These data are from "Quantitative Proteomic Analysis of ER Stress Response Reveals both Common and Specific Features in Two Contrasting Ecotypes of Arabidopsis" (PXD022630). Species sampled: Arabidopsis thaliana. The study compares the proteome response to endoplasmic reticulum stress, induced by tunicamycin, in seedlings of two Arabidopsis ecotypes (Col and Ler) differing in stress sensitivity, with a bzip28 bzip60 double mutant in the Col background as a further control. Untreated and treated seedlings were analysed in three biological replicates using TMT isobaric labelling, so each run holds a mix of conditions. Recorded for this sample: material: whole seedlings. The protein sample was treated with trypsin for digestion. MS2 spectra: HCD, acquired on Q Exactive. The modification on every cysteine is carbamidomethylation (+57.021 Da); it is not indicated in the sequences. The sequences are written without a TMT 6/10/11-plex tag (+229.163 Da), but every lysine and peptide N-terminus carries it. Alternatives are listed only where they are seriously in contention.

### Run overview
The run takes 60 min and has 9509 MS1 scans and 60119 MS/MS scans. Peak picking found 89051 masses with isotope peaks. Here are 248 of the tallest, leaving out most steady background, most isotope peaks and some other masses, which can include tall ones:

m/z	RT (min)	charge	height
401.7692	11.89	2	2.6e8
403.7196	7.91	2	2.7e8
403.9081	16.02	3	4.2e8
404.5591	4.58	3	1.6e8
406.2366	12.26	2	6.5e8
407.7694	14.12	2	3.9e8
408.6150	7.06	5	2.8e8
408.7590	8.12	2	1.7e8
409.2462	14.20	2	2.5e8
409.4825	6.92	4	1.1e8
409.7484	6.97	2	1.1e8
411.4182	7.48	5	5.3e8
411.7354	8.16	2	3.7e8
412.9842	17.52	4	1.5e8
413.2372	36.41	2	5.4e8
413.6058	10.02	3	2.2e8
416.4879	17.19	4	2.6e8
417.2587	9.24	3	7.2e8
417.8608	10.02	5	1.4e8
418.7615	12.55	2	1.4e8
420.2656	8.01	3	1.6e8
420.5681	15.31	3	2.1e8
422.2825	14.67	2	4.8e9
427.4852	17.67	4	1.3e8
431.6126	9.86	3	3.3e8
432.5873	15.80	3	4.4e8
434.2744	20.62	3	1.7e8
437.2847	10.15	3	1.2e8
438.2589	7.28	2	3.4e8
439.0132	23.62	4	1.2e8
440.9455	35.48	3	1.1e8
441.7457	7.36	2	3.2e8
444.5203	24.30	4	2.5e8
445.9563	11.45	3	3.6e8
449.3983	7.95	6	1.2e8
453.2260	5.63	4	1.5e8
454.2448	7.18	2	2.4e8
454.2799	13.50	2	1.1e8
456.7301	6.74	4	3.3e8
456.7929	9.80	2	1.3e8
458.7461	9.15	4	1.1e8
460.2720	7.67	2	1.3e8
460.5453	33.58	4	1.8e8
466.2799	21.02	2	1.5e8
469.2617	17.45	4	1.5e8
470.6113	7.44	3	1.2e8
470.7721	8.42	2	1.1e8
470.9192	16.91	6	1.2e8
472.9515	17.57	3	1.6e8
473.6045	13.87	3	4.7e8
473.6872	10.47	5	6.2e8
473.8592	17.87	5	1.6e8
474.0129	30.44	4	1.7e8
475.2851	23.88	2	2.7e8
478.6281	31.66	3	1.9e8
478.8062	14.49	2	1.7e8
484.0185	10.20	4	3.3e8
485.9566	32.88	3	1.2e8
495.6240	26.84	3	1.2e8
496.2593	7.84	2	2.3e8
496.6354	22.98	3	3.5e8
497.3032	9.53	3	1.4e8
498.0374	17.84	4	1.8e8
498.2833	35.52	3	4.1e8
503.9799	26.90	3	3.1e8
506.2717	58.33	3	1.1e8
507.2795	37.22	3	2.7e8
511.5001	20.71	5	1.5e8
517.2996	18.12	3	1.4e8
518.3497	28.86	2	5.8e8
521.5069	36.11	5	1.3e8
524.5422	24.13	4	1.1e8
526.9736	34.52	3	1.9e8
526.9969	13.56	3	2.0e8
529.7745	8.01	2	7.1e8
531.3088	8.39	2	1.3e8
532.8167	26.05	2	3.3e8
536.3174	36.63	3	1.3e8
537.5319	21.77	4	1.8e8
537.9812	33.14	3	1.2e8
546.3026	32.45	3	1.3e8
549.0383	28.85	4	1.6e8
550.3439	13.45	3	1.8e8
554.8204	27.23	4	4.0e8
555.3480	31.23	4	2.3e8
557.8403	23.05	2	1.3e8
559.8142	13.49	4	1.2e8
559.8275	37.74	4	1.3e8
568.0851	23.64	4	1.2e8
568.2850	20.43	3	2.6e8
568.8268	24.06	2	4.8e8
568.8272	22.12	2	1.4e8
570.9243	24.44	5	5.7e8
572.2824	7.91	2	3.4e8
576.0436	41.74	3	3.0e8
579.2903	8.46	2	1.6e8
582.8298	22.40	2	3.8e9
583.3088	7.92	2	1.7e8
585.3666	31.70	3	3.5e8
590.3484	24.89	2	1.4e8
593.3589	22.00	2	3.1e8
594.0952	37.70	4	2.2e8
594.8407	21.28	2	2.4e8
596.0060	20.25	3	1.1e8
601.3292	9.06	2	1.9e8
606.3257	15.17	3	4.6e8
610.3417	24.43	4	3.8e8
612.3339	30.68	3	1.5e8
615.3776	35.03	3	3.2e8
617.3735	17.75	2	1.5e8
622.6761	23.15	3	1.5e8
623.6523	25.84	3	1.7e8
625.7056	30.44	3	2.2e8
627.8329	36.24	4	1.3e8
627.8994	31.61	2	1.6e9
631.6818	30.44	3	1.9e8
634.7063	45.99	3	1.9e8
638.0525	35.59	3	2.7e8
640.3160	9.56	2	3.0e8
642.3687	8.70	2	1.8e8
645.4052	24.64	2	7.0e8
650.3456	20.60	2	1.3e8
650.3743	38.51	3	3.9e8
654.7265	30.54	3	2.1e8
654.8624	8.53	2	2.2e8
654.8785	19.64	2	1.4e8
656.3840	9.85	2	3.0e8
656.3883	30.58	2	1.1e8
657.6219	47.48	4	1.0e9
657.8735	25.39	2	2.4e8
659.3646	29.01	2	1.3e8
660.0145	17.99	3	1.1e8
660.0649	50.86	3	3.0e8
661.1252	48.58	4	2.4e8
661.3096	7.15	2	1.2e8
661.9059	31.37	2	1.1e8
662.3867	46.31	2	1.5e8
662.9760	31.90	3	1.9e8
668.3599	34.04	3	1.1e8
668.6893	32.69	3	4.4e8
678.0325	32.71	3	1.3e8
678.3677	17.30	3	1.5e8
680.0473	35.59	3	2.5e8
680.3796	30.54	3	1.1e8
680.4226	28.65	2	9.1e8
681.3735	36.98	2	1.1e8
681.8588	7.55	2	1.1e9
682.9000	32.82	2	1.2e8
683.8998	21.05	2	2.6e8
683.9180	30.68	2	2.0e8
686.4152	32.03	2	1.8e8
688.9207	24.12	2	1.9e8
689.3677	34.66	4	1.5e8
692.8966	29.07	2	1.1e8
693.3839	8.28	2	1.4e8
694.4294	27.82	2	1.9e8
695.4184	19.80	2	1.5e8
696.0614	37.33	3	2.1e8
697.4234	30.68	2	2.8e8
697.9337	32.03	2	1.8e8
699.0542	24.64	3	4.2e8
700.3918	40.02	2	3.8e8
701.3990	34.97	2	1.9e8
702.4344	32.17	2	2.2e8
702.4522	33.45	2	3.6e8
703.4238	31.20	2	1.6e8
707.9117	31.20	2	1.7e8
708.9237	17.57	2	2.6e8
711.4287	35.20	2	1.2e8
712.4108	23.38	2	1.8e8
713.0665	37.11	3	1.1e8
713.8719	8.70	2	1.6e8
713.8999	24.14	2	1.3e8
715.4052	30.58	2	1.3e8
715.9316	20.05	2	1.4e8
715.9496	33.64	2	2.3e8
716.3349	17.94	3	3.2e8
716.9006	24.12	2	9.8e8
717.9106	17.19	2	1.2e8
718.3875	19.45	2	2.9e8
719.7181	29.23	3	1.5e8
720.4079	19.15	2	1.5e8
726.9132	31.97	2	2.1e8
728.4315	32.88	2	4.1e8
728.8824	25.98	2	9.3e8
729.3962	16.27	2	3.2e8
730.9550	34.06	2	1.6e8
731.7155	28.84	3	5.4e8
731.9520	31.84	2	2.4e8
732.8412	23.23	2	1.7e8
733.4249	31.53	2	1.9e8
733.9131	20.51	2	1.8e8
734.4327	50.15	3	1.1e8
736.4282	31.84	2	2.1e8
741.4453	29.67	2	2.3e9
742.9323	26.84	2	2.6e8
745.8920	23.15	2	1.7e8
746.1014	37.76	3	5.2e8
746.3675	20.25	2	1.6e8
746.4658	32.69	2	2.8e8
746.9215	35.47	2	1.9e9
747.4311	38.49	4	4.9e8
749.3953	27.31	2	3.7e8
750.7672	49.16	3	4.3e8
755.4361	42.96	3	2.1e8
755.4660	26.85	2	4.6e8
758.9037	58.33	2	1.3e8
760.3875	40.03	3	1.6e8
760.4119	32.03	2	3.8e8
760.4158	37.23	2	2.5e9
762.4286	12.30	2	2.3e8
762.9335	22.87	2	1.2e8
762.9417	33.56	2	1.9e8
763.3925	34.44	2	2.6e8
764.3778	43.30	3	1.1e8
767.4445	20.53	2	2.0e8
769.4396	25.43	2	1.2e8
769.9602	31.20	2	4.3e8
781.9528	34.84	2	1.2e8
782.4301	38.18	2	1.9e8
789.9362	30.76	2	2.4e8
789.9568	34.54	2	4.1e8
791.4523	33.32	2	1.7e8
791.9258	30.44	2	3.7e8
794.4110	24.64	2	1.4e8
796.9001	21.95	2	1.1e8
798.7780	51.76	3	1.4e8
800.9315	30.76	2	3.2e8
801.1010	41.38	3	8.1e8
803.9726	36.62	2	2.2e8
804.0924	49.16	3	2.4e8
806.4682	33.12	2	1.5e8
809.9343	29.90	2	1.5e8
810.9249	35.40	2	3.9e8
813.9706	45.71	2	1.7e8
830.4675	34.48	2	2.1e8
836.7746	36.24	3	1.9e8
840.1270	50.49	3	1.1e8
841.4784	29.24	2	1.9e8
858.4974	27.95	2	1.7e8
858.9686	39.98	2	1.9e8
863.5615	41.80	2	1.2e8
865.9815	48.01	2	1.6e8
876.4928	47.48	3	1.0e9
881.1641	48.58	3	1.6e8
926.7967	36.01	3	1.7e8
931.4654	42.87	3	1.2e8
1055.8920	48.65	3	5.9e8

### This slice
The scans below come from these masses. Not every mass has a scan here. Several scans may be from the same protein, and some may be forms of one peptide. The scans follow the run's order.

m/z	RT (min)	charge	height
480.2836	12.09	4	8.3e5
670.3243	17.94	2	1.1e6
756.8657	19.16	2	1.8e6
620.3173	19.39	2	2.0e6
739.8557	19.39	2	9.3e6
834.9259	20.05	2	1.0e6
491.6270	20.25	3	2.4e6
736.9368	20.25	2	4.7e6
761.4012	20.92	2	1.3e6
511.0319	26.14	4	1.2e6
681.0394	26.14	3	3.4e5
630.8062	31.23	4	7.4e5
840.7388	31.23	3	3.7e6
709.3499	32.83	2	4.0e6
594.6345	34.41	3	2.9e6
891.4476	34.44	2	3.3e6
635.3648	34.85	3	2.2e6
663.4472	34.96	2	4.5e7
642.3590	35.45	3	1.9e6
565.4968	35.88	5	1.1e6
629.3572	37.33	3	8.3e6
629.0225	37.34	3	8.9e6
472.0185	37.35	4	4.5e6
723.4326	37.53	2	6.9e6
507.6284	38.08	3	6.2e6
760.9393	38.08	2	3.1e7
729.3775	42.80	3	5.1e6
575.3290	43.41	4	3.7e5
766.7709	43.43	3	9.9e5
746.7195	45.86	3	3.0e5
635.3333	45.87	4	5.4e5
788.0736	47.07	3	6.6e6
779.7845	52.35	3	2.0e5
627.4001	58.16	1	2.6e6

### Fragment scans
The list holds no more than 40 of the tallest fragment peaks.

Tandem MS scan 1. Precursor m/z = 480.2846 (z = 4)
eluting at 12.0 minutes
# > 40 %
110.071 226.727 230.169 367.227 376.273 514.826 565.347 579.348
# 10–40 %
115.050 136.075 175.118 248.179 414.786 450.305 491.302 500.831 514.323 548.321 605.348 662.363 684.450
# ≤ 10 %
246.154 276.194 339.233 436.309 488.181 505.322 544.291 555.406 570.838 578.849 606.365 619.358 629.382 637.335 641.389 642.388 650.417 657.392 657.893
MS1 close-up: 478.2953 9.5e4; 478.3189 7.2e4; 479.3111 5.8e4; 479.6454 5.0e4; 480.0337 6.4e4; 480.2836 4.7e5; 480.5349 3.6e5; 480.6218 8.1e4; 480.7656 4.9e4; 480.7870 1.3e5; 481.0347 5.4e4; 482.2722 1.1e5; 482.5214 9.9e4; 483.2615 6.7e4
Call: KLQAEEVGGGDK - very high, 99%
From: Magnesium protoporphyrin IX methyltransferase, chloroplastic (CHLM, Q9SW18)
Marked peaks:
m/z 115.050: int GG
m/z 230.169: whole tag
m/z 246.154: y2++
m/z 376.273: y1
m/z 414.786: b3++
m/z 450.305: b4++
m/z 491.302: y2
m/z 514.826: b5++
m/z 548.321: y3
m/z 570.838: b6-NH3++
m/z 579.348: b6++
m/z 605.348: y4
m/z 657.392: b8++
m/z 657.893: b8++ isotope
m/z 662.363: y5

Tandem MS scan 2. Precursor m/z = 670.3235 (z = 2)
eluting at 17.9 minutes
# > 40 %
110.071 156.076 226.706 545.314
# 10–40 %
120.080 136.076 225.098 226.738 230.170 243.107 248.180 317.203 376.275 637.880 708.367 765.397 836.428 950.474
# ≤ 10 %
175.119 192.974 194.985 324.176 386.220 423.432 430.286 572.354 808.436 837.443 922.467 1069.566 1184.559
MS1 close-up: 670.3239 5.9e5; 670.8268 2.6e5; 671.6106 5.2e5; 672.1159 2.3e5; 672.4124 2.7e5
Call: SLDYGANFSH - very high, 99%
From: Citrate synthase 4, mitochondrial (CSY4, P20115) (or a close relative)
Marked peaks:
m/z 110.071: H immonium
m/z 120.080: F immonium
m/z 136.076: Y immonium
m/z 156.076: y1
m/z 225.098: y2-H2O
m/z 230.170: whole tag
m/z 243.107: y2
m/z 317.203: b1
m/z 430.286: b2
m/z 545.314: b3
m/z 708.367: b4
m/z 765.397: b5
m/z 808.436: a6
m/z 836.428: b6
m/z 837.443: b6 isotope
m/z 922.467: a7
m/z 950.474: b7
m/z 1184.559: b9

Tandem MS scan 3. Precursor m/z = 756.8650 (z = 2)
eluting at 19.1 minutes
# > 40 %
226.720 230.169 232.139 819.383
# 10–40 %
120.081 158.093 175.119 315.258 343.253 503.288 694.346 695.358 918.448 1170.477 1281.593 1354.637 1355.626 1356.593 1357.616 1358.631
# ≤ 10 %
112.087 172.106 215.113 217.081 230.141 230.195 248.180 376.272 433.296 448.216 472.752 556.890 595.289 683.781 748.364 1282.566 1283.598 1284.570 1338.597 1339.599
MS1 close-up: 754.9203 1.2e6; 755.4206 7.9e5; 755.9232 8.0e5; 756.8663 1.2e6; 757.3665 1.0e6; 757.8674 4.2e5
Call: ICGSGDVFTDGR - very high, 99%
From: Isoamylase 2, chloroplastic (ISA2, Q8L735)
Marked peaks:
m/z 112.087: R-NH3 immonium
m/z 120.081: F immonium
m/z 158.093: y1-NH3
m/z 175.119: y1
m/z 215.113: y2-NH3
m/z 217.081: int TD
m/z 230.169: whole tag
m/z 232.139: y2
m/z 315.258: a1
m/z 343.253: b1
m/z 448.216: y4
m/z 503.288: b2
m/z 595.289: y5
m/z 694.346: y6
m/z 695.358: y6 isotope
m/z 748.364: parent-NH3++
m/z 819.383: b6
m/z 918.448: b7
m/z 1170.477: y11
m/z 1281.593: b10
m/z 1338.597: b11
m/z 1339.599: b11 isotope

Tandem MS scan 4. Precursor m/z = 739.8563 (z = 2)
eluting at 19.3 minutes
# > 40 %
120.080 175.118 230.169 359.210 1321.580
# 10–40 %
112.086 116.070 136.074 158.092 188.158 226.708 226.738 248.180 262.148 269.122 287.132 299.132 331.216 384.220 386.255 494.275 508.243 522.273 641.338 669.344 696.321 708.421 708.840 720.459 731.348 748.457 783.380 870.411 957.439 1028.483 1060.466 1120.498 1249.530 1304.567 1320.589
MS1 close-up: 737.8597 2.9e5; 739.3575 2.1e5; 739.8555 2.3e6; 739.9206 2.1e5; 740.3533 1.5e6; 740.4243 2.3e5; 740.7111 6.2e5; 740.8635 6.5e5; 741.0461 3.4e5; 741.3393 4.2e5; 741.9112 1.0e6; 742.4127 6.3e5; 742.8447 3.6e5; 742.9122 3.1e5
Call: EYFNSTGFER - very high, 99%
From: Magnesium protoporphyrin IX methyltransferase, chloroplastic (CHLM, Q9SW18)
Marked peaks:
m/z 112.086: R-NH3 immonium
m/z 120.080: F immonium
m/z 136.074: Y immonium
m/z 158.092: y1-NH3
m/z 175.118: y1
m/z 230.169: whole tag
m/z 287.132: y2-NH3
m/z 331.216: a1
m/z 359.210: b1
m/z 494.275: a2
m/z 508.243: y4
m/z 522.273: b2
m/z 641.338: a3
m/z 669.344: b3
m/z 696.321: y6
m/z 731.348: parent-NH3++
m/z 783.380: b4
m/z 870.411: b5
m/z 957.439: y8
m/z 1028.483: b7
m/z 1120.498: y9
m/z 1304.567: b9

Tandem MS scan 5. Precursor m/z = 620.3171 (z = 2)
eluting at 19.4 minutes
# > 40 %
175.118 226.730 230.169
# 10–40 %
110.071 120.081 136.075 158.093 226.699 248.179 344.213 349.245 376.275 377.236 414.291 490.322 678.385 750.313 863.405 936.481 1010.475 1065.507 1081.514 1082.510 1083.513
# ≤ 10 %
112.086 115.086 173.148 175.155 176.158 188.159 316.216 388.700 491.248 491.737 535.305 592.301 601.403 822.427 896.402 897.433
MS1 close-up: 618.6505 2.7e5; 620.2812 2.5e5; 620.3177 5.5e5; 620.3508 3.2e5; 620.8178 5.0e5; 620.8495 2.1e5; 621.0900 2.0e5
Call: FLMGSGNER - very high, 99%
From: GPI transamidase component Gpi16 subunit family protein (At3g07140, A0A384K908)
Marked peaks:
m/z 112.086: R-NH3 immonium
m/z 120.081: F immonium
m/z 158.093: y1-NH3
m/z 175.118: y1
m/z 230.169: whole tag
m/z 349.245: a1
m/z 377.236: b1
m/z 490.322: b2
m/z 678.385: b4
m/z 750.313: y7
m/z 822.427: b6
m/z 863.405: y8
m/z 936.481: b7
m/z 1065.507: b8

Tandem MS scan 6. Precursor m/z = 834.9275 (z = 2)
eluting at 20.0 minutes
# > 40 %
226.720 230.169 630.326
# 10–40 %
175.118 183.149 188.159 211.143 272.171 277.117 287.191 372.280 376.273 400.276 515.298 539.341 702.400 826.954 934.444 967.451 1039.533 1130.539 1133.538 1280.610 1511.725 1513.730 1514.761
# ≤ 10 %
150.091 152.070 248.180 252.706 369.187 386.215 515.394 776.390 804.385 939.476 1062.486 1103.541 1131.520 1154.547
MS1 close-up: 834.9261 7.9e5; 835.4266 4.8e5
Call: GIDDSSYYYK - very high, 99%
From: Isoamylase 2, chloroplastic (ISA2, Q8L735)
Marked peaks:
m/z 230.169: whole tag
m/z 287.191: b1
m/z 372.280: a2
m/z 376.273: y1
m/z 400.276: b2
m/z 515.298: b3
m/z 539.341: y2
m/z 630.326: b4
m/z 702.400: y3
m/z 776.390: a6
m/z 804.385: b6
m/z 967.451: b7
m/z 1039.533: y6
m/z 1130.539: b8
m/z 1154.547: y7

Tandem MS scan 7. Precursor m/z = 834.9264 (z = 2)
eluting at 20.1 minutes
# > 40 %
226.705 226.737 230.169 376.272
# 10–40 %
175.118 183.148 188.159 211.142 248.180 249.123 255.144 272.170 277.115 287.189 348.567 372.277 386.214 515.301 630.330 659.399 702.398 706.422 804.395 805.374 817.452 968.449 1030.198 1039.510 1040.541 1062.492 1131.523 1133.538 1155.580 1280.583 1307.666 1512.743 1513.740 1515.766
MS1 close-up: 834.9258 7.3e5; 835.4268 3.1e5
The same precursor as scan 6 and at about the same time. Shared peaks include scan 6's b1, b3, b4, b6, y1, y3 and y6.
Call: GIDDSSYYYK - very high, 99%
From: Isoamylase 2, chloroplastic (ISA2, Q8L735)
Marked peaks:
m/z 230.169: whole tag
m/z 287.189: b1
m/z 372.277: a2
m/z 376.272: y1
m/z 515.301: b3
m/z 630.330: b4
m/z 702.398: y3
m/z 804.395: b6
m/z 1039.510: y6

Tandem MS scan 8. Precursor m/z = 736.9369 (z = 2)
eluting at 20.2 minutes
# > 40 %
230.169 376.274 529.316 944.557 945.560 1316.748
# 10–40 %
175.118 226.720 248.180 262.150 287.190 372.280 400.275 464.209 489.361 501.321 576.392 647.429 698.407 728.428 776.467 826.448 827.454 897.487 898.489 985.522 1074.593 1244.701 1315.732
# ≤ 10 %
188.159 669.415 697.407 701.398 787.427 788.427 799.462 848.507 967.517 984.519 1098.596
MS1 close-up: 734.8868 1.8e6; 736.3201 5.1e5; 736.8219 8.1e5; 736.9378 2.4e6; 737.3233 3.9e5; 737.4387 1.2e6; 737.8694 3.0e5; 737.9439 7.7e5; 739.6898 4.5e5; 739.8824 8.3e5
Call: GLEPAEASIK - very high, 99%
From: At1g16790 (At1g16790, Q6NQG3)
Marked peaks:
m/z 230.169: whole tag
m/z 287.190: b1
m/z 372.280: a2
m/z 376.274: y1
m/z 400.275: b2
m/z 489.361: y2
m/z 501.321: a3
m/z 529.316: b3
m/z 576.392: y3
m/z 647.429: y4
m/z 669.415: a5
m/z 697.407: b5
m/z 728.428: parent-NH3++
m/z 776.467: y5
m/z 826.448: b6
m/z 897.487: b7
m/z 898.489: b7 isotope
m/z 944.557: y7
m/z 984.519: b8

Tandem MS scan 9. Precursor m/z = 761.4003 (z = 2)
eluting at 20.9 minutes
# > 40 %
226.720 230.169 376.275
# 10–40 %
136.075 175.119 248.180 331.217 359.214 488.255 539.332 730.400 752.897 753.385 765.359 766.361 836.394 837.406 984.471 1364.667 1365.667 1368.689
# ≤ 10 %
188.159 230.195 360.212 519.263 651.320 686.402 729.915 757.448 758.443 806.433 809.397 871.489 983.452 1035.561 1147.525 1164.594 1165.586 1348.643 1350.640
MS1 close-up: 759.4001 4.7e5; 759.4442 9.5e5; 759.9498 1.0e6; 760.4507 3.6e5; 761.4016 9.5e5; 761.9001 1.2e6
Call: QEFSDFYK - very high, 99%
From: 26S proteasome non-ATPase regulatory subunit 13 homolog A (RPN9A, Q8RWF0)
Marked peaks:
m/z 136.075: Y immonium
m/z 230.169: whole tag
m/z 376.275: y1
m/z 539.332: y2
m/z 686.402: y3
m/z 752.897: parent-NH3++
m/z 836.394: b5
m/z 983.452: b6
m/z 1035.561: y6
m/z 1147.525: y7-NH3
m/z 1164.594: y7
m/z 1165.586: y7 isotope

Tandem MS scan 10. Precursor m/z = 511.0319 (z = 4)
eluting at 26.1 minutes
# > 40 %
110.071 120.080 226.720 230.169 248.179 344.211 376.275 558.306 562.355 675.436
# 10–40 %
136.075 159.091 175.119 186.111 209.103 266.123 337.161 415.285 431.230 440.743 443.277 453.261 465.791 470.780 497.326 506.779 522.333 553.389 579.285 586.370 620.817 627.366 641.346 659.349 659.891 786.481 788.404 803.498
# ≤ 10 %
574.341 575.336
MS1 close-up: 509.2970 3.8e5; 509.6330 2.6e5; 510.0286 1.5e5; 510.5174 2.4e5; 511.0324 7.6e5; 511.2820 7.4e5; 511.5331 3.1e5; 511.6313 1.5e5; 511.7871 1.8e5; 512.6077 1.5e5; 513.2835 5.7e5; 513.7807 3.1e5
Call: NVDTEIEAHQLWK - very high, 99%
From: GPI transamidase component Gpi16 subunit family protein (At3g07140, A0A384K908)
Marked peaks:
m/z 110.071: H immonium
m/z 159.091: W immonium
m/z 209.103: int AH
m/z 230.169: whole tag
m/z 266.123: int HQ
m/z 337.161: int AHQ
m/z 344.211: b1
m/z 376.275: y1
m/z 415.285: a2
m/z 443.277: b2
m/z 470.780: y5++
m/z 506.779: parent-NH3++++
m/z 558.306: b3
m/z 562.355: y2
m/z 627.366: y8++
m/z 641.346: b4-H2O
m/z 659.349: b4
m/z 675.436: y3
m/z 786.481: y4-NH3
m/z 788.404: b5
m/z 803.498: y4

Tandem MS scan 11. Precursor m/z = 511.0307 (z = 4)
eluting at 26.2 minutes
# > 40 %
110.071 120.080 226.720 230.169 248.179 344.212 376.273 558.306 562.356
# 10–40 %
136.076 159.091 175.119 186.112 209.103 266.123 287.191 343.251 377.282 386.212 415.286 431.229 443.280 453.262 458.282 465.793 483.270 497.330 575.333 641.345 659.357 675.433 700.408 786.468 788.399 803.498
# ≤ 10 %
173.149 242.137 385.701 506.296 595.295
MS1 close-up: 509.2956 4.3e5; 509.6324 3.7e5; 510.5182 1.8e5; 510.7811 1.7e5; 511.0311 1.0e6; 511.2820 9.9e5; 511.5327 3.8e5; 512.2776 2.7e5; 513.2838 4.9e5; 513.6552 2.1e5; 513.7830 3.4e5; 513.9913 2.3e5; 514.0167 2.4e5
Same precursor as scan 10 and at about the same time. The peaks in common include that scan's b2, b3, b4, b5, y1, y2, y3 and y4.
Call: NVDTEIEAHQLWK - very high, 99%
From: GPI transamidase component Gpi16 subunit family protein (At3g07140, A0A384K908)
Marked peaks:
m/z 110.071: H immonium
m/z 159.091: W immonium
m/z 209.103: int AH
m/z 230.169: whole tag
m/z 266.123: int HQ
m/z 344.212: b1
m/z 376.273: y1
m/z 377.282: y1 isotope
m/z 415.286: a2
m/z 443.280: b2
m/z 506.296: y6++
m/z 558.306: b3
m/z 562.356: y2
m/z 641.345: b4-H2O
m/z 659.357: b4
m/z 675.433: y3
m/z 786.468: y4-NH3
m/z 788.399: b5
m/z 803.498: y4

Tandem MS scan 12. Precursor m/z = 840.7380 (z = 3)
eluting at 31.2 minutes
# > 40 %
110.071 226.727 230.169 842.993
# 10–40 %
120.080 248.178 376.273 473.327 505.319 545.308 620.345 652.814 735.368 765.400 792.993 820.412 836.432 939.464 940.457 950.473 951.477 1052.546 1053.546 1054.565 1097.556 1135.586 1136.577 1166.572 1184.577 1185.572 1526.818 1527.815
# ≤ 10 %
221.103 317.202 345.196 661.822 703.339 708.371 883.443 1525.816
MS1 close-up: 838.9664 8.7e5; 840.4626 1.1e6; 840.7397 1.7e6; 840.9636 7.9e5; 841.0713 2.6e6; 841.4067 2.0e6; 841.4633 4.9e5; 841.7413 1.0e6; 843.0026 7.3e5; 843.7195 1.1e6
Compared with scan 2, the neutral mass is about 1180.56 Da heavier. Shared peaks include that scan's b1, b3, b4, b5, b6, b7 and b9.
Call: SLDYGANFSHM(+15.99)LGFDDEK - very high, 99%
From: Citrate synthase 4, mitochondrial (CSY4, P20115)
Marked peaks:
m/z 110.071: H immonium
m/z 120.080: F immonium
m/z 230.169: whole tag
m/z 317.202: b1
m/z 376.273: y1
m/z 505.319: y2
m/z 545.308: b3
m/z 620.345: y3
m/z 652.814: b10-NH3++
m/z 703.339: y10-H2O++
m/z 708.371: b4
m/z 735.368: y4
m/z 765.400: b5
m/z 836.432: b6
m/z 939.464: y6
m/z 940.457: y6 isotope
m/z 950.473: b7
m/z 1052.546: y7
m/z 1053.546: y7 isotope
m/z 1054.565: y7 2nd isotope
m/z 1097.556: b8
m/z 1135.586: y8-CH4SO
m/z 1166.572: b9-H2O
m/z 1184.577: b9
m/z 1185.572: b9 isotope

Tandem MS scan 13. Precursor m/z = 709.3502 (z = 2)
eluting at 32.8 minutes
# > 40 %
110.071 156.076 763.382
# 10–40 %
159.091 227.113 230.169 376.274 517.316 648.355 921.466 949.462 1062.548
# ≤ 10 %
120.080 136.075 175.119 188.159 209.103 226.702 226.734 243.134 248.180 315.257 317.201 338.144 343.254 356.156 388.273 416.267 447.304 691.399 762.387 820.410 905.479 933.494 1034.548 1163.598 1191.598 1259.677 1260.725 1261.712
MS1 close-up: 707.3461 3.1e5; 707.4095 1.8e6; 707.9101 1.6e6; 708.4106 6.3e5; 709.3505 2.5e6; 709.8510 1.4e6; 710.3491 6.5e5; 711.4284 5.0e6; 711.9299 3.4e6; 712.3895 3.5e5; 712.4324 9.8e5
Call: SVTMDWLEAH - very high, 99%
From: Citrate synthase 4, mitochondrial (CSY4, P20115)
Marked peaks:
m/z 110.071: H immonium
m/z 156.076: y1
m/z 159.091: W immonium
m/z 209.103: y2-H2O
m/z 227.113: y2
m/z 230.169: whole tag
m/z 243.134: int LE
m/z 317.201: b1
m/z 338.144: y3-H2O
m/z 356.156: y3
m/z 388.273: a2
m/z 416.267: b2
m/z 517.316: b3
m/z 648.355: b4
m/z 763.382: b5
m/z 921.466: a6
m/z 949.462: b6
m/z 1034.548: a7
m/z 1062.548: b7

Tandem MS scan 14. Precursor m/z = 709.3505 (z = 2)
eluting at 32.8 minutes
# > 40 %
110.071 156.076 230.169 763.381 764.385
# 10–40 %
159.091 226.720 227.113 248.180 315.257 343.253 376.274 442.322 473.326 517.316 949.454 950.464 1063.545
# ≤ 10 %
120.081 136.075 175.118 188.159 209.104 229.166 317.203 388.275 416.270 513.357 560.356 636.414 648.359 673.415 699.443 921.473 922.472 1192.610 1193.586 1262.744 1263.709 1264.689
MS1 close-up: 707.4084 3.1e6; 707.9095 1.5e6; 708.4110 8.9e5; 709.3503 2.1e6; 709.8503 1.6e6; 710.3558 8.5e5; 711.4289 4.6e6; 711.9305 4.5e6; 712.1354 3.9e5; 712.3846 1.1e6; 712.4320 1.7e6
The same precursor as scan 13 and at about the same time. Shared peaks include scan 13's b1, b2, b3, b4, b5, b6, y1 and y2.
Call: SVTMDWLEAH - very high, 99%
From: Citrate synthase 4, mitochondrial (CSY4, P20115)
Marked peaks:
m/z 110.071: H immonium
m/z 156.076: y1
m/z 159.091: W immonium
m/z 209.104: y2-H2O
m/z 227.113: y2
m/z 230.169: whole tag
m/z 317.203: b1
m/z 388.275: a2
m/z 416.270: b2
m/z 517.316: b3
m/z 648.359: b4
m/z 763.381: b5
m/z 921.473: a6
m/z 949.454: b6

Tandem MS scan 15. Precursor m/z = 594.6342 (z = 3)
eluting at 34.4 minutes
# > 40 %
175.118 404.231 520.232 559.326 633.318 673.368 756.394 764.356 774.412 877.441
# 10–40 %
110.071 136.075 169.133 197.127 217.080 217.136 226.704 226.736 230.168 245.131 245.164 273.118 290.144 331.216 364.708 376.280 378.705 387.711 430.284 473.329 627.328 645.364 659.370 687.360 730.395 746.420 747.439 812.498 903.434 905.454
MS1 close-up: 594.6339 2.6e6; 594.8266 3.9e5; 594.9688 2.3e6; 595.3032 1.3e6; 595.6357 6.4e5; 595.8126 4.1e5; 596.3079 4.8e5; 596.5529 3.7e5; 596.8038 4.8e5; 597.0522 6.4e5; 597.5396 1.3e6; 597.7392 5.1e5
Call: TVENTMLMLTEDR - very high, 99%
From: Magnesium protoporphyrin IX methyltransferase, chloroplastic (CHLM, Q9SW18)
Marked peaks:
m/z 175.118: y1
m/z 217.136: int ML-CO
m/z 230.168: whole tag
m/z 245.131: int ML
m/z 273.118: y2-NH3
m/z 290.144: y2
m/z 331.216: b1
m/z 430.284: b2
m/z 520.232: y4
m/z 559.326: b3
m/z 633.318: y5
m/z 645.364: a4
m/z 673.368: b4
m/z 746.420: a5
m/z 764.356: y6
m/z 774.412: b5
m/z 877.441: y7
m/z 905.454: b6

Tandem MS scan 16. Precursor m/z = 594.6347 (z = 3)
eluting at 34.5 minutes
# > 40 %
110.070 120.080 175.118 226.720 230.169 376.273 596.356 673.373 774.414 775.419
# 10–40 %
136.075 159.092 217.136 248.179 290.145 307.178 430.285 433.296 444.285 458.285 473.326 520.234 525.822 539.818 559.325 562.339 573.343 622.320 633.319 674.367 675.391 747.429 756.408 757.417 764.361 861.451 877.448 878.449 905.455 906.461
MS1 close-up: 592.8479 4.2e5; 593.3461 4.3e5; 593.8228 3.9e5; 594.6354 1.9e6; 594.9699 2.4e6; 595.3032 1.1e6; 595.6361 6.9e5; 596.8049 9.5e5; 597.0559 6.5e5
The same precursor as scan 15 and at about the same time. The peaks in common include scan 15's b5, b6, y1, y2, y4, y5, y6 and y7.
Call: TVENTMLMLTEDR - very high, 99%
From: Magnesium protoporphyrin IX methyltransferase, chloroplastic (CHLM, Q9SW18)
Marked peaks:
m/z 175.118: y1
m/z 230.169: whole tag
m/z 290.145: y2
m/z 430.285: b2
m/z 520.234: y4
m/z 559.325: b3
m/z 633.319: y5
m/z 673.373: b4
m/z 674.367: b4 isotope
m/z 756.408: b5-H2O
m/z 764.361: y6
m/z 774.414: b5
m/z 877.448: y7
m/z 905.455: b6

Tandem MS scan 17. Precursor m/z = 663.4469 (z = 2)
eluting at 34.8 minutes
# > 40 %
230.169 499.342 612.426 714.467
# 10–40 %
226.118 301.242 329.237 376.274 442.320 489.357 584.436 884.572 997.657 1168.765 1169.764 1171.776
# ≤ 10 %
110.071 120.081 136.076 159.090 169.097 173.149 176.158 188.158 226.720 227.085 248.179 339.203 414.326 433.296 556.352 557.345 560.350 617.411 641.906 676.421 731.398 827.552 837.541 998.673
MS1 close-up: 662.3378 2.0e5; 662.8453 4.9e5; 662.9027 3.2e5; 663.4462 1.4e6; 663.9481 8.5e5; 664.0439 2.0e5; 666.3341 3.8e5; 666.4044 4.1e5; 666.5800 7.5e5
Call: VLGIPQIK - very high, 99%
From: 26S proteasome non-ATPase regulatory subunit 13 homolog A (RPN9A, Q8RWF0) (or a close relative)
Marked peaks:
m/z 226.118: int PQ
m/z 230.169: whole tag
m/z 301.242: a1
m/z 329.237: b1
m/z 339.203: int IPQ
m/z 376.274: y1
m/z 414.326: a2
m/z 442.320: b2
m/z 489.357: y2
m/z 499.342: b3
m/z 584.436: a4
m/z 612.426: b4
m/z 617.411: y3
m/z 714.467: y4
m/z 827.552: y5
m/z 837.541: b6
m/z 884.572: y6
m/z 997.657: y7
m/z 998.673: y7 isotope

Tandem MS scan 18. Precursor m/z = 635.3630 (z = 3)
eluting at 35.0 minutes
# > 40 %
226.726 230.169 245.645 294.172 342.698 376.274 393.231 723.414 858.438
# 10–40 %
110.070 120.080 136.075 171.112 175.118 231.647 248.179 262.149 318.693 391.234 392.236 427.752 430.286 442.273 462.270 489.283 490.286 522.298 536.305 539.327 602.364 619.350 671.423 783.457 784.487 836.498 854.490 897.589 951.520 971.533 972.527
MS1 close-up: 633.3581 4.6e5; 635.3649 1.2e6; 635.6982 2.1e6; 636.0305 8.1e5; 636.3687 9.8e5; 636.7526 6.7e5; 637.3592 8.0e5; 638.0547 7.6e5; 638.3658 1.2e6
Call: YPPPVAVDLSPPPAVR - very high, 99%
From: Conserved oligomeric Golgi complex subunit 6 (COG6, Q6NMI3)
Marked peaks:
m/z 136.075: Y immonium
m/z 175.118: y1
m/z 230.169: whole tag
m/z 318.693: y6++
m/z 391.234: int PPPV
m/z 393.231: b1
m/z 442.273: y4
m/z 462.270: int PPPVA
m/z 490.286: b2
m/z 522.298: y5-NH3
m/z 539.327: y5
m/z 619.350: y6-NH3
m/z 723.414: y7
m/z 783.457: b5
m/z 836.498: y8
m/z 854.490: b6
m/z 951.520: y9

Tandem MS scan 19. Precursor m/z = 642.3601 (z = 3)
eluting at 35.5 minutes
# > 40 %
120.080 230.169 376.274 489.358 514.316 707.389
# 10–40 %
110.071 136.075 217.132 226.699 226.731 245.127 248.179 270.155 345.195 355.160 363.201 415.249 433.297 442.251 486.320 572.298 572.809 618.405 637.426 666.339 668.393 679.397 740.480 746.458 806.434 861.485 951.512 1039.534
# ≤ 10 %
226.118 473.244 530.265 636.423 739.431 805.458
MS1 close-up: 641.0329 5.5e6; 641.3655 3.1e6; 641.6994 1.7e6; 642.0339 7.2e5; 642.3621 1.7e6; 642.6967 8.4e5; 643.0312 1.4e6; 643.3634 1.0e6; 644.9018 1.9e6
Call: DPPPAPFIDGAELK - very high, 99%
From: Aquaporin PIP2-1 (PIP2-1, P43286)
Marked peaks:
m/z 120.080: F immonium
m/z 230.169: whole tag
m/z 345.195: b1
m/z 363.201: int PPPA
m/z 376.274: y1
m/z 442.251: b2
m/z 473.244: int PFID
m/z 489.358: y2
m/z 530.265: int PFIDG
m/z 618.405: y3
m/z 679.397: a5
m/z 707.389: b5
m/z 746.458: y5
m/z 861.485: y6
m/z 951.512: b7

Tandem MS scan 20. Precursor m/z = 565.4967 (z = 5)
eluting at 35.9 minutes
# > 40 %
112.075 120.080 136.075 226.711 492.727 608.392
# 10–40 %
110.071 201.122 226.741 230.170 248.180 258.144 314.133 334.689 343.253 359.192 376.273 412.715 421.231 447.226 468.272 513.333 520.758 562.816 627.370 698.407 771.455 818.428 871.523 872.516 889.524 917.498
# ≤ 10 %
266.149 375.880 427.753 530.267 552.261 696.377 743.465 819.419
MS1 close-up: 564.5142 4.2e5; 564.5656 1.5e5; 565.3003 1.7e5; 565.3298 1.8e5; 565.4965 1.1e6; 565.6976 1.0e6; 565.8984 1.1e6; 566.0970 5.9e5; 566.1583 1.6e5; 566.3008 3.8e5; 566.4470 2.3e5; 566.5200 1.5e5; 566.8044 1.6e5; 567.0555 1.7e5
Call: THPMQCFLNIDLPTDIANHK - high, 90%
From: At4g14930 (DL3505W, Q8LAM2)
Marked peaks:
m/z 110.071: H immonium
m/z 120.080: F immonium
m/z 230.170: whole tag
m/z 314.133: int PTD
m/z 376.273: y1
m/z 412.715: b5++
m/z 468.272: b2
m/z 492.727: b6++
m/z 513.333: y2
m/z 562.816: y8++
m/z 627.370: y3
m/z 696.377: b4
m/z 698.407: y4

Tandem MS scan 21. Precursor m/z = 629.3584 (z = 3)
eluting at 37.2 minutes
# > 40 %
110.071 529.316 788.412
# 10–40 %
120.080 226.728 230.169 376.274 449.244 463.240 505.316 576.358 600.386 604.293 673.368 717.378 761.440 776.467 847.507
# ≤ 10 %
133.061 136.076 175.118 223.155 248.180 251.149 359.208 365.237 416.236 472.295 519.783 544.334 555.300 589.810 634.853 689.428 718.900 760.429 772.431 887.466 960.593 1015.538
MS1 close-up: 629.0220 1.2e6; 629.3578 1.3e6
Call: ADGMIAHLASLAEK picked at isotope +1 - very high, 99%
From: Magnesium protoporphyrin IX methyltransferase, chloroplastic (CHLM, Q9SW18)
Marked peaks:
m/z 110.071: H immonium
m/z 223.155: int HL-CO
m/z 230.169: whole tag
m/z 251.149: int HL
m/z 376.274: y1
m/z 416.236: b2
m/z 463.240: b7++
m/z 505.316: y2
m/z 519.783: b8++
m/z 555.300: b9++
m/z 576.358: y3
m/z 589.810: b10-H2O++
m/z 604.293: b4
m/z 689.428: y4
m/z 717.378: b5
m/z 760.429: a6
m/z 761.440: a6 isotope
m/z 776.467: y5
m/z 788.412: b6
m/z 847.507: y6
m/z 960.593: y7

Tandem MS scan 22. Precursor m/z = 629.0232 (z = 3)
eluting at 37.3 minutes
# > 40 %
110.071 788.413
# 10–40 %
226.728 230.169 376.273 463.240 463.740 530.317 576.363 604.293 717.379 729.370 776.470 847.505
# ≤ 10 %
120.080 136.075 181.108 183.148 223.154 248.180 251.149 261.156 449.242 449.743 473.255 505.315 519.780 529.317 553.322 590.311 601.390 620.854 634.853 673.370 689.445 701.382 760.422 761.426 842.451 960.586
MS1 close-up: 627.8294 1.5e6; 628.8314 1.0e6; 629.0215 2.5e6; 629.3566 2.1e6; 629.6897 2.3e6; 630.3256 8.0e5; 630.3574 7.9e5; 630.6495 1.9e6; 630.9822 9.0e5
Call: ADGMIAHLASLAEK - very high, 99%
From: Magnesium protoporphyrin IX methyltransferase, chloroplastic (CHLM, Q9SW18)
Marked peaks:
m/z 110.071: H immonium
m/z 223.154: int HL-CO
m/z 230.169: whole tag
m/z 251.149: int HL
m/z 376.273: y1
m/z 463.240: b7++
m/z 473.255: b3
m/z 505.315: y2
m/z 519.780: b8++
m/z 604.293: b4
m/z 689.445: y4
m/z 717.379: b5
m/z 760.422: a6
m/z 776.470: y5
m/z 788.413: b6
m/z 847.505: y6
m/z 960.586: y7

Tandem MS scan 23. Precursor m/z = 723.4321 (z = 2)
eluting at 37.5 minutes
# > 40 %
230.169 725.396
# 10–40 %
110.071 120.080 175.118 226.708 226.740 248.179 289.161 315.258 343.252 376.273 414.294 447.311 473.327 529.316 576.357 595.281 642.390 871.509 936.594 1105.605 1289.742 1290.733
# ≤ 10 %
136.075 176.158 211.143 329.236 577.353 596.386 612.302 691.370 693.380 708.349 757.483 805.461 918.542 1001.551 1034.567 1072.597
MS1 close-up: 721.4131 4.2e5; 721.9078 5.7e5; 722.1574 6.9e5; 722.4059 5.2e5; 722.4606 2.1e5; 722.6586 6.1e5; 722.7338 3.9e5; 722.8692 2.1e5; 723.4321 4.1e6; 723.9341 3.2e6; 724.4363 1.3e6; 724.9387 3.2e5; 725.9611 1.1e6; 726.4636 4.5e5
Call: LADLLDEAK - very high, 99%
From: Methionyl-tRNA formyltransferase, mitochondrial (AT9943_LOCUS4780, A0A7G2E588)
Marked peaks:
m/z 230.169: whole tag
m/z 315.258: a1
m/z 343.252: b1
m/z 376.273: y1
m/z 414.294: b2
m/z 447.311: y2
m/z 529.316: b3
m/z 576.357: y3
m/z 642.390: b4
m/z 691.370: y4

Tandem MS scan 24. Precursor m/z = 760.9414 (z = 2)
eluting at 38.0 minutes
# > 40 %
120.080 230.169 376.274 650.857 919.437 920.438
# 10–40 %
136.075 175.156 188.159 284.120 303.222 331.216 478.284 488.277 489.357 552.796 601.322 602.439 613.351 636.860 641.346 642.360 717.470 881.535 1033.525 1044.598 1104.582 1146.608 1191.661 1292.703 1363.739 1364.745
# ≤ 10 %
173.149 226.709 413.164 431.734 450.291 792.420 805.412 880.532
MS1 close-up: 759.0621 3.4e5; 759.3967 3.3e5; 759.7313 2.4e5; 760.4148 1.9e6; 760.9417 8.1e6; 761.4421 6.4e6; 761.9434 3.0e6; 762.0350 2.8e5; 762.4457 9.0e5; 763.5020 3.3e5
Call: TFYYDILK - very high, 99%
From: Magnesium protoporphyrin IX methyltransferase, chloroplastic (CHLM, Q9SW18)
Marked peaks:
m/z 120.080: F immonium
m/z 136.075: Y immonium
m/z 230.169: whole tag
m/z 303.222: a1
m/z 331.216: b1
m/z 376.274: y1
m/z 450.291: a2
m/z 478.284: b2
m/z 489.357: y2
m/z 602.439: y3
m/z 613.351: a3
m/z 641.346: b3
m/z 642.360: b3 isotope
m/z 717.470: y4
m/z 880.532: y5
m/z 919.437: b5

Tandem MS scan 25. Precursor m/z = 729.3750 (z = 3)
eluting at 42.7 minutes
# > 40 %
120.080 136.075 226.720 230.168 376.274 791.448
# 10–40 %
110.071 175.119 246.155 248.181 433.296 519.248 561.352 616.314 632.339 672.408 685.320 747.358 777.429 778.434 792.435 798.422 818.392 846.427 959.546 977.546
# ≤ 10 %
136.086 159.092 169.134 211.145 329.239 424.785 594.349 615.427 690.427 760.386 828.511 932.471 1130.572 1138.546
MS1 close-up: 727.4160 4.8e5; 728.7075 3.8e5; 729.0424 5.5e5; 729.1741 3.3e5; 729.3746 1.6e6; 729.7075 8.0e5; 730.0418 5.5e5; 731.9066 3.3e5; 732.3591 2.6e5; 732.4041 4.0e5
Call: VLFSDVSAYEVDLGTDAR - very high, 99%
From: 10 kDa chaperonin 2, chloroplastic (CPN10-2, O80504)
Marked peaks:
m/z 120.080: F immonium
m/z 136.075: Y immonium
m/z 175.119: y1
m/z 230.168: whole tag
m/z 246.155: y2
m/z 329.239: b1
m/z 519.248: y5
m/z 632.339: y6
m/z 747.358: y7
m/z 791.448: b5
m/z 846.427: y8
m/z 959.546: b7-H2O
m/z 977.546: b7
m/z 1138.546: y10

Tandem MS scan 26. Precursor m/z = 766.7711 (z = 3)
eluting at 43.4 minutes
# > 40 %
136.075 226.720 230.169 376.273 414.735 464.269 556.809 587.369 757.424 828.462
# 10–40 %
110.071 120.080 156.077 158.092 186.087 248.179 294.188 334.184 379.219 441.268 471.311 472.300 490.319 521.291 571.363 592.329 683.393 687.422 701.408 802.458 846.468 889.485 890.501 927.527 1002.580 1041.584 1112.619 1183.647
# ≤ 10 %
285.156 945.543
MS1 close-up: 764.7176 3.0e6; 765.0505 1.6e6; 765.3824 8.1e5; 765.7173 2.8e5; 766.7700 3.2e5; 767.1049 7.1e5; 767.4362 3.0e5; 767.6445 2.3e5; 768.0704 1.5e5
Call: ELVADAVNAAILSTNPNK - very high, 99%
From: Ran-binding protein M homolog (RANBPM, F4HYD7)
Marked peaks:
m/z 158.092: int NA-CO
m/z 186.087: int NA
m/z 230.169: whole tag
m/z 285.156: int AVN
m/z 294.188: y3++
m/z 376.273: y1
m/z 472.300: b2
m/z 490.319: y2
m/z 571.363: b3
m/z 587.369: y3
m/z 683.393: y4-H2O
m/z 701.408: y4
m/z 757.424: b5
m/z 802.458: y5
m/z 828.462: b6
m/z 889.485: y6
m/z 890.501: y6 isotope
m/z 927.527: b7
m/z 1002.580: y7
m/z 1041.584: b8
m/z 1112.619: b9
m/z 1183.647: b10

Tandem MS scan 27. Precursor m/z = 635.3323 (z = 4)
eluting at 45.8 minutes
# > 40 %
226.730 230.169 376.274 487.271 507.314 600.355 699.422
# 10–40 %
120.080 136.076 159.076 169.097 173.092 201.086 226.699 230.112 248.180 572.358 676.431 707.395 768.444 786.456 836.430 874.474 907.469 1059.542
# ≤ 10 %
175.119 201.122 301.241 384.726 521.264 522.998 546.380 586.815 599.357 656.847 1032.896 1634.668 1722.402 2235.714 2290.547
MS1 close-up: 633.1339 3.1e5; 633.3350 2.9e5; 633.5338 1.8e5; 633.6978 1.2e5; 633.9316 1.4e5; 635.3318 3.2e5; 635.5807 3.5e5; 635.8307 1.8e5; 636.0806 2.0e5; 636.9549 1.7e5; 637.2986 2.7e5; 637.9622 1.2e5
Call: EGAIVSASDISAAMVAEAEMK - very high, 99%
From: Magnesium protoporphyrin IX methyltransferase, chloroplastic (CHLM, Q9SW18)
Marked peaks:
m/z 159.076: int SA
m/z 173.092: int AE-CO
m/z 201.086: int AE
m/z 201.122: int IS
m/z 230.112: int SAA
m/z 230.169: whole tag
m/z 376.274: y1
m/z 487.271: b3
m/z 507.314: y2
m/z 572.358: a4
m/z 600.355: b4
m/z 699.422: b5
m/z 707.395: y4
m/z 768.444: b6-H2O
m/z 786.456: b6
m/z 836.430: y5
m/z 907.469: y6
m/z 1059.542: b9

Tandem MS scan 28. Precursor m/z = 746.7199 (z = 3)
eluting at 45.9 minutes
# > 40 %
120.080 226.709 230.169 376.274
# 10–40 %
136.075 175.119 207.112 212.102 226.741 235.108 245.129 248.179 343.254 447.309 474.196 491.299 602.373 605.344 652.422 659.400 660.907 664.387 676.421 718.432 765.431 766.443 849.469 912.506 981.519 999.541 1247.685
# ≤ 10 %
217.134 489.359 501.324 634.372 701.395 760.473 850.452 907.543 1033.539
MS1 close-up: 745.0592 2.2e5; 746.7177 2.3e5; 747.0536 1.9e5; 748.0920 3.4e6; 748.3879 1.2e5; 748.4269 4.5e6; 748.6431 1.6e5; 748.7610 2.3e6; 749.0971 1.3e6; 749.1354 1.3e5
Call: ITGYTFSFDQMLNDK - very high, 99%
From: Methionyl-tRNA formyltransferase, mitochondrial (AT9943_LOCUS4780, A0A7G2E588)
Marked peaks:
m/z 120.080: F immonium
m/z 136.075: Y immonium
m/z 207.112: int FS-CO
m/z 217.134: int ML-CO
m/z 230.169: whole tag
m/z 235.108: int FS
m/z 245.129: int ML
m/z 343.254: b1
m/z 376.274: y1
m/z 474.196: int MLND
m/z 491.299: y2
m/z 501.324: b3
m/z 605.344: y3
m/z 664.387: b4
m/z 701.395: y4-NH3
m/z 718.432: y4
m/z 765.431: b5
m/z 766.443: b5 isotope
m/z 849.469: y5
m/z 912.506: b6
m/z 981.519: b7-H2O
m/z 999.541: b7

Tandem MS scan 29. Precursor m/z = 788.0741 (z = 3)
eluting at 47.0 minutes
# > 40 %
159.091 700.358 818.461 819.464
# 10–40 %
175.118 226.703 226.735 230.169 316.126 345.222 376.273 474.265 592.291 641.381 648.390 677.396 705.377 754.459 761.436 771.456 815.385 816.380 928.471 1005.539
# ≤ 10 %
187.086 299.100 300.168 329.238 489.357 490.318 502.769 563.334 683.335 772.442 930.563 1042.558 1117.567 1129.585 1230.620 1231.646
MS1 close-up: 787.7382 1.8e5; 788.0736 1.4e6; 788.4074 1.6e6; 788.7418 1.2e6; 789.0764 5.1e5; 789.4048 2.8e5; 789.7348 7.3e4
Call: GM(+15.99)TGLLWETSLLDPEEGIR - very high, 99%
From: Citrate synthase 4, mitochondrial (CSY4, P20115)
Marked peaks:
m/z 159.091: W immonium
m/z 175.118: y1
m/z 230.169: whole tag
m/z 300.168: int LW
m/z 316.126: int WE
m/z 345.222: y3
m/z 474.265: y4
m/z 592.291: b4
m/z 641.381: b5-CH4SO
m/z 683.335: y6-NH3
m/z 700.358: y6
m/z 705.377: b5
m/z 754.459: b6-CH4SO
m/z 815.385: y7
m/z 818.461: b6
m/z 928.471: y8

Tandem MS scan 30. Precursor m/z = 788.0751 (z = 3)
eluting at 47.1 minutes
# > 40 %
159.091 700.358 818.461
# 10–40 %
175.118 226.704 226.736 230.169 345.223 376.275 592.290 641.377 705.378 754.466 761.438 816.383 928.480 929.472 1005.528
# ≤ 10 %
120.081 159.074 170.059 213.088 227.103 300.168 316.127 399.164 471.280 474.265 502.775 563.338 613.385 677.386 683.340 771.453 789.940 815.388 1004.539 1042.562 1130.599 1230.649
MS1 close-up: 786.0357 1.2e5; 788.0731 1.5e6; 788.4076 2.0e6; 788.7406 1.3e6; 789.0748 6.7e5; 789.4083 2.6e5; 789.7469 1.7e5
Same precursor as scan 29 and at about the same time. Shared peaks include that scan's b4, b5, b6, y1, y3, y4, y6 and y7.
Call: GM(+15.99)TGLLWETSLLDPEEGIR - very high, 99%
From: Citrate synthase 4, mitochondrial (CSY4, P20115)
Marked peaks:
m/z 159.074: int TG
m/z 159.091: W immonium
m/z 175.118: y1
m/z 213.088: int DP
m/z 227.103: int PE
m/z 230.169: whole tag
m/z 300.168: int LW
m/z 316.127: int WE
m/z 345.223: y3
m/z 471.280: b3-CH4SO
m/z 474.265: y4
m/z 592.290: b4
m/z 641.377: b5-CH4SO
m/z 677.386: a5
m/z 700.358: y6
m/z 705.378: b5
m/z 754.466: b6-CH4SO
m/z 815.388: y7
m/z 818.461: b6
m/z 1004.539: b7

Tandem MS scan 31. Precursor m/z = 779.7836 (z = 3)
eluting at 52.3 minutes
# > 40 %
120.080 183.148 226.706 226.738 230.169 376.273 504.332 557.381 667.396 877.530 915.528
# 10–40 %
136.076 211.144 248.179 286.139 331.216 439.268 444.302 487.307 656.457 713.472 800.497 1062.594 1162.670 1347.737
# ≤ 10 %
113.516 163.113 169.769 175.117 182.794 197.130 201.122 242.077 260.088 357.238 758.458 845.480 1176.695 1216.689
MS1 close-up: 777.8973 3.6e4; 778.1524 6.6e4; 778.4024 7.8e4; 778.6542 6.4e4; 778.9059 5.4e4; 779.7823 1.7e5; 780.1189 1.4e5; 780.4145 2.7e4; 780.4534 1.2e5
Call: TLLVGSDFIGDIPLYQK - very high, 99%
From: Mitochondrial uncoupling protein 2 (PUMP2, Q9ZWG1)
Marked peaks:
m/z 120.080: F immonium
m/z 136.076: Y immonium
m/z 183.148: int IP-CO
m/z 211.144: int IP
m/z 230.169: whole tag
m/z 242.077: int GSD-H2O
m/z 260.088: int GSD
m/z 286.139: int IGD
m/z 331.216: b1
m/z 376.273: y1
m/z 439.268: y5++
m/z 444.302: b2
m/z 487.307: y2-NH3
m/z 504.332: y2
m/z 557.381: b3
m/z 656.457: b4
m/z 667.396: y3
m/z 713.472: b5
m/z 800.497: b6
m/z 877.530: y5
m/z 915.528: b7
m/z 1062.594: b8
m/z 1162.670: y8
m/z 1347.737: b11

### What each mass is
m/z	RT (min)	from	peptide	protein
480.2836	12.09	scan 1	KLQAEEVGGGDK	CHLM
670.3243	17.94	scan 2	SLDYGANFSH	CSY4 (or a close relative)
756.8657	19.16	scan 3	ICGSGDVFTDGR	ISA2
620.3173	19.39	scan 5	FLMGSGNER	GPI transamidase component Gpi16 subunit family protein (A0A384K908)
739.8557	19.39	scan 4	EYFNSTGFER	CHLM
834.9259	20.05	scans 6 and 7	GIDDSSYYYK	ISA2
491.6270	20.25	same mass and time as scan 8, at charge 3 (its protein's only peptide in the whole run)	GLEPAEASIK	At1g16790 (Q6NQG3) (rests on one peptide)
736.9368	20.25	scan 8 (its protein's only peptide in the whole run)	GLEPAEASIK	At1g16790 (Q6NQG3) (rests on one peptide)
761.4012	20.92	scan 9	QEFSDFYK	RPN9A
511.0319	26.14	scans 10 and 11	NVDTEIEAHQLWK	GPI transamidase component Gpi16 subunit family protein (A0A384K908)
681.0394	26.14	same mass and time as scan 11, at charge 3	NVDTEIEAHQLWK	GPI transamidase component Gpi16 subunit family protein (A0A384K908)
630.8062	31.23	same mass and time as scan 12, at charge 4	SLDYGANFSHM(+15.99)LGFDDEK	CSY4
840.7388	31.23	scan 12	SLDYGANFSHM(+15.99)LGFDDEK	CSY4
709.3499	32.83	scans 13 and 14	SVTMDWLEAH	CSY4
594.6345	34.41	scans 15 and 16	TVENTMLMLTEDR	CHLM
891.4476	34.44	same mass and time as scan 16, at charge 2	TVENTMLMLTEDR	CHLM
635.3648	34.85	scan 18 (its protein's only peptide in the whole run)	YPPPVAVDLSPPPAVR	COG6 (rests on one peptide)
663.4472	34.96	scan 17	VLGIPQIK	RPN9A (or a close relative)
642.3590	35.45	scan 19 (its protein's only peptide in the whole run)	DPPPAPFIDGAELK	PIP2-1 (rests on one peptide)
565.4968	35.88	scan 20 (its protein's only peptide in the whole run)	THPMQCFLNIDLPTDIANHK	At4g14930 (Q8LAM2) (rests on one peptide)
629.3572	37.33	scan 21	ADGMIAHLASLAEK picked at isotope +1	CHLM
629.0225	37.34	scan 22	ADGMIAHLASLAEK	CHLM
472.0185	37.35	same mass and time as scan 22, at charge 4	ADGMIAHLASLAEK	CHLM
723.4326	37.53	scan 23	LADLLDEAK	Methionyl-tRNA formyltransferase, mitochondrial (A0A7G2E588)
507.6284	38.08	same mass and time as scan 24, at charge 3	TFYYDILK	CHLM
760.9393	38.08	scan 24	TFYYDILK	CHLM
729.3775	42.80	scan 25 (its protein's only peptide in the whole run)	VLFSDVSAYEVDLGTDAR	CPN10-2 (rests on one peptide)
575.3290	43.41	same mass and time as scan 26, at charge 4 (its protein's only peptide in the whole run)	ELVADAVNAAILSTNPNK	RANBPM (rests on one peptide)
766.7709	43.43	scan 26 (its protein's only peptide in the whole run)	ELVADAVNAAILSTNPNK	RANBPM (rests on one peptide)
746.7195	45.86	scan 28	ITGYTFSFDQMLNDK	Methionyl-tRNA formyltransferase, mitochondrial (A0A7G2E588)
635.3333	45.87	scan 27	EGAIVSASDISAAMVAEAEMK	CHLM
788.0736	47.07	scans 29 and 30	GM(+15.99)TGLLWETSLLDPEEGIR	CSY4
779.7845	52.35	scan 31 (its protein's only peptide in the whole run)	TLLVGSDFIGDIPLYQK	PUMP2 (rests on one peptide)
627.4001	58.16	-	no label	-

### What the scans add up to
- Scans 1, 4, 15, 16, 21, 22, 24 and 27: 6 peptides of Magnesium protoporphyrin IX methyltransferase, chloroplastic (CHLM, Q9SW18). These scans cover residues 79-90, 95-104, 129-141, 165-185, 227-240 and 250-257 of its 312 residues.
- Scans 2, 12, 13, 14, 29 and 30: 4 peptides of Citrate synthase 4, mitochondrial (CSY4, P20115). These scans cover residues 82-100, 240-257 and 458-467 of its 474 residues. 1 of the peptides could also come from a close relative.
- Scans 3, 6 and 7: 2 peptides of Isoamylase 2, chloroplastic (ISA2, Q8L735). These scans cover residues 479-488 and 615-626 of its 882 residues.
- Scans 5, 10 and 11: 2 peptides of GPI transamidase component Gpi16 subunit family protein (At3g07140, A0A384K908). These scans cover residues 295-307 and 366-374 of its 644 residues.
- Scans 9 and 17: 2 peptides of 26S proteasome non-ATPase regulatory subunit 13 homolog A (RPN9A, Q8RWF0). These scans cover residues 172-179 and 349-356 of its 386 residues. 1 of the peptides could also come from a close relative.
- Scans 23 and 28: 2 peptides of Methionyl-tRNA formyltransferase, mitochondrial (AT9943_LOCUS4780, A0A7G2E588). These scans cover residues 397-405 and 448-462 of its 960 residues.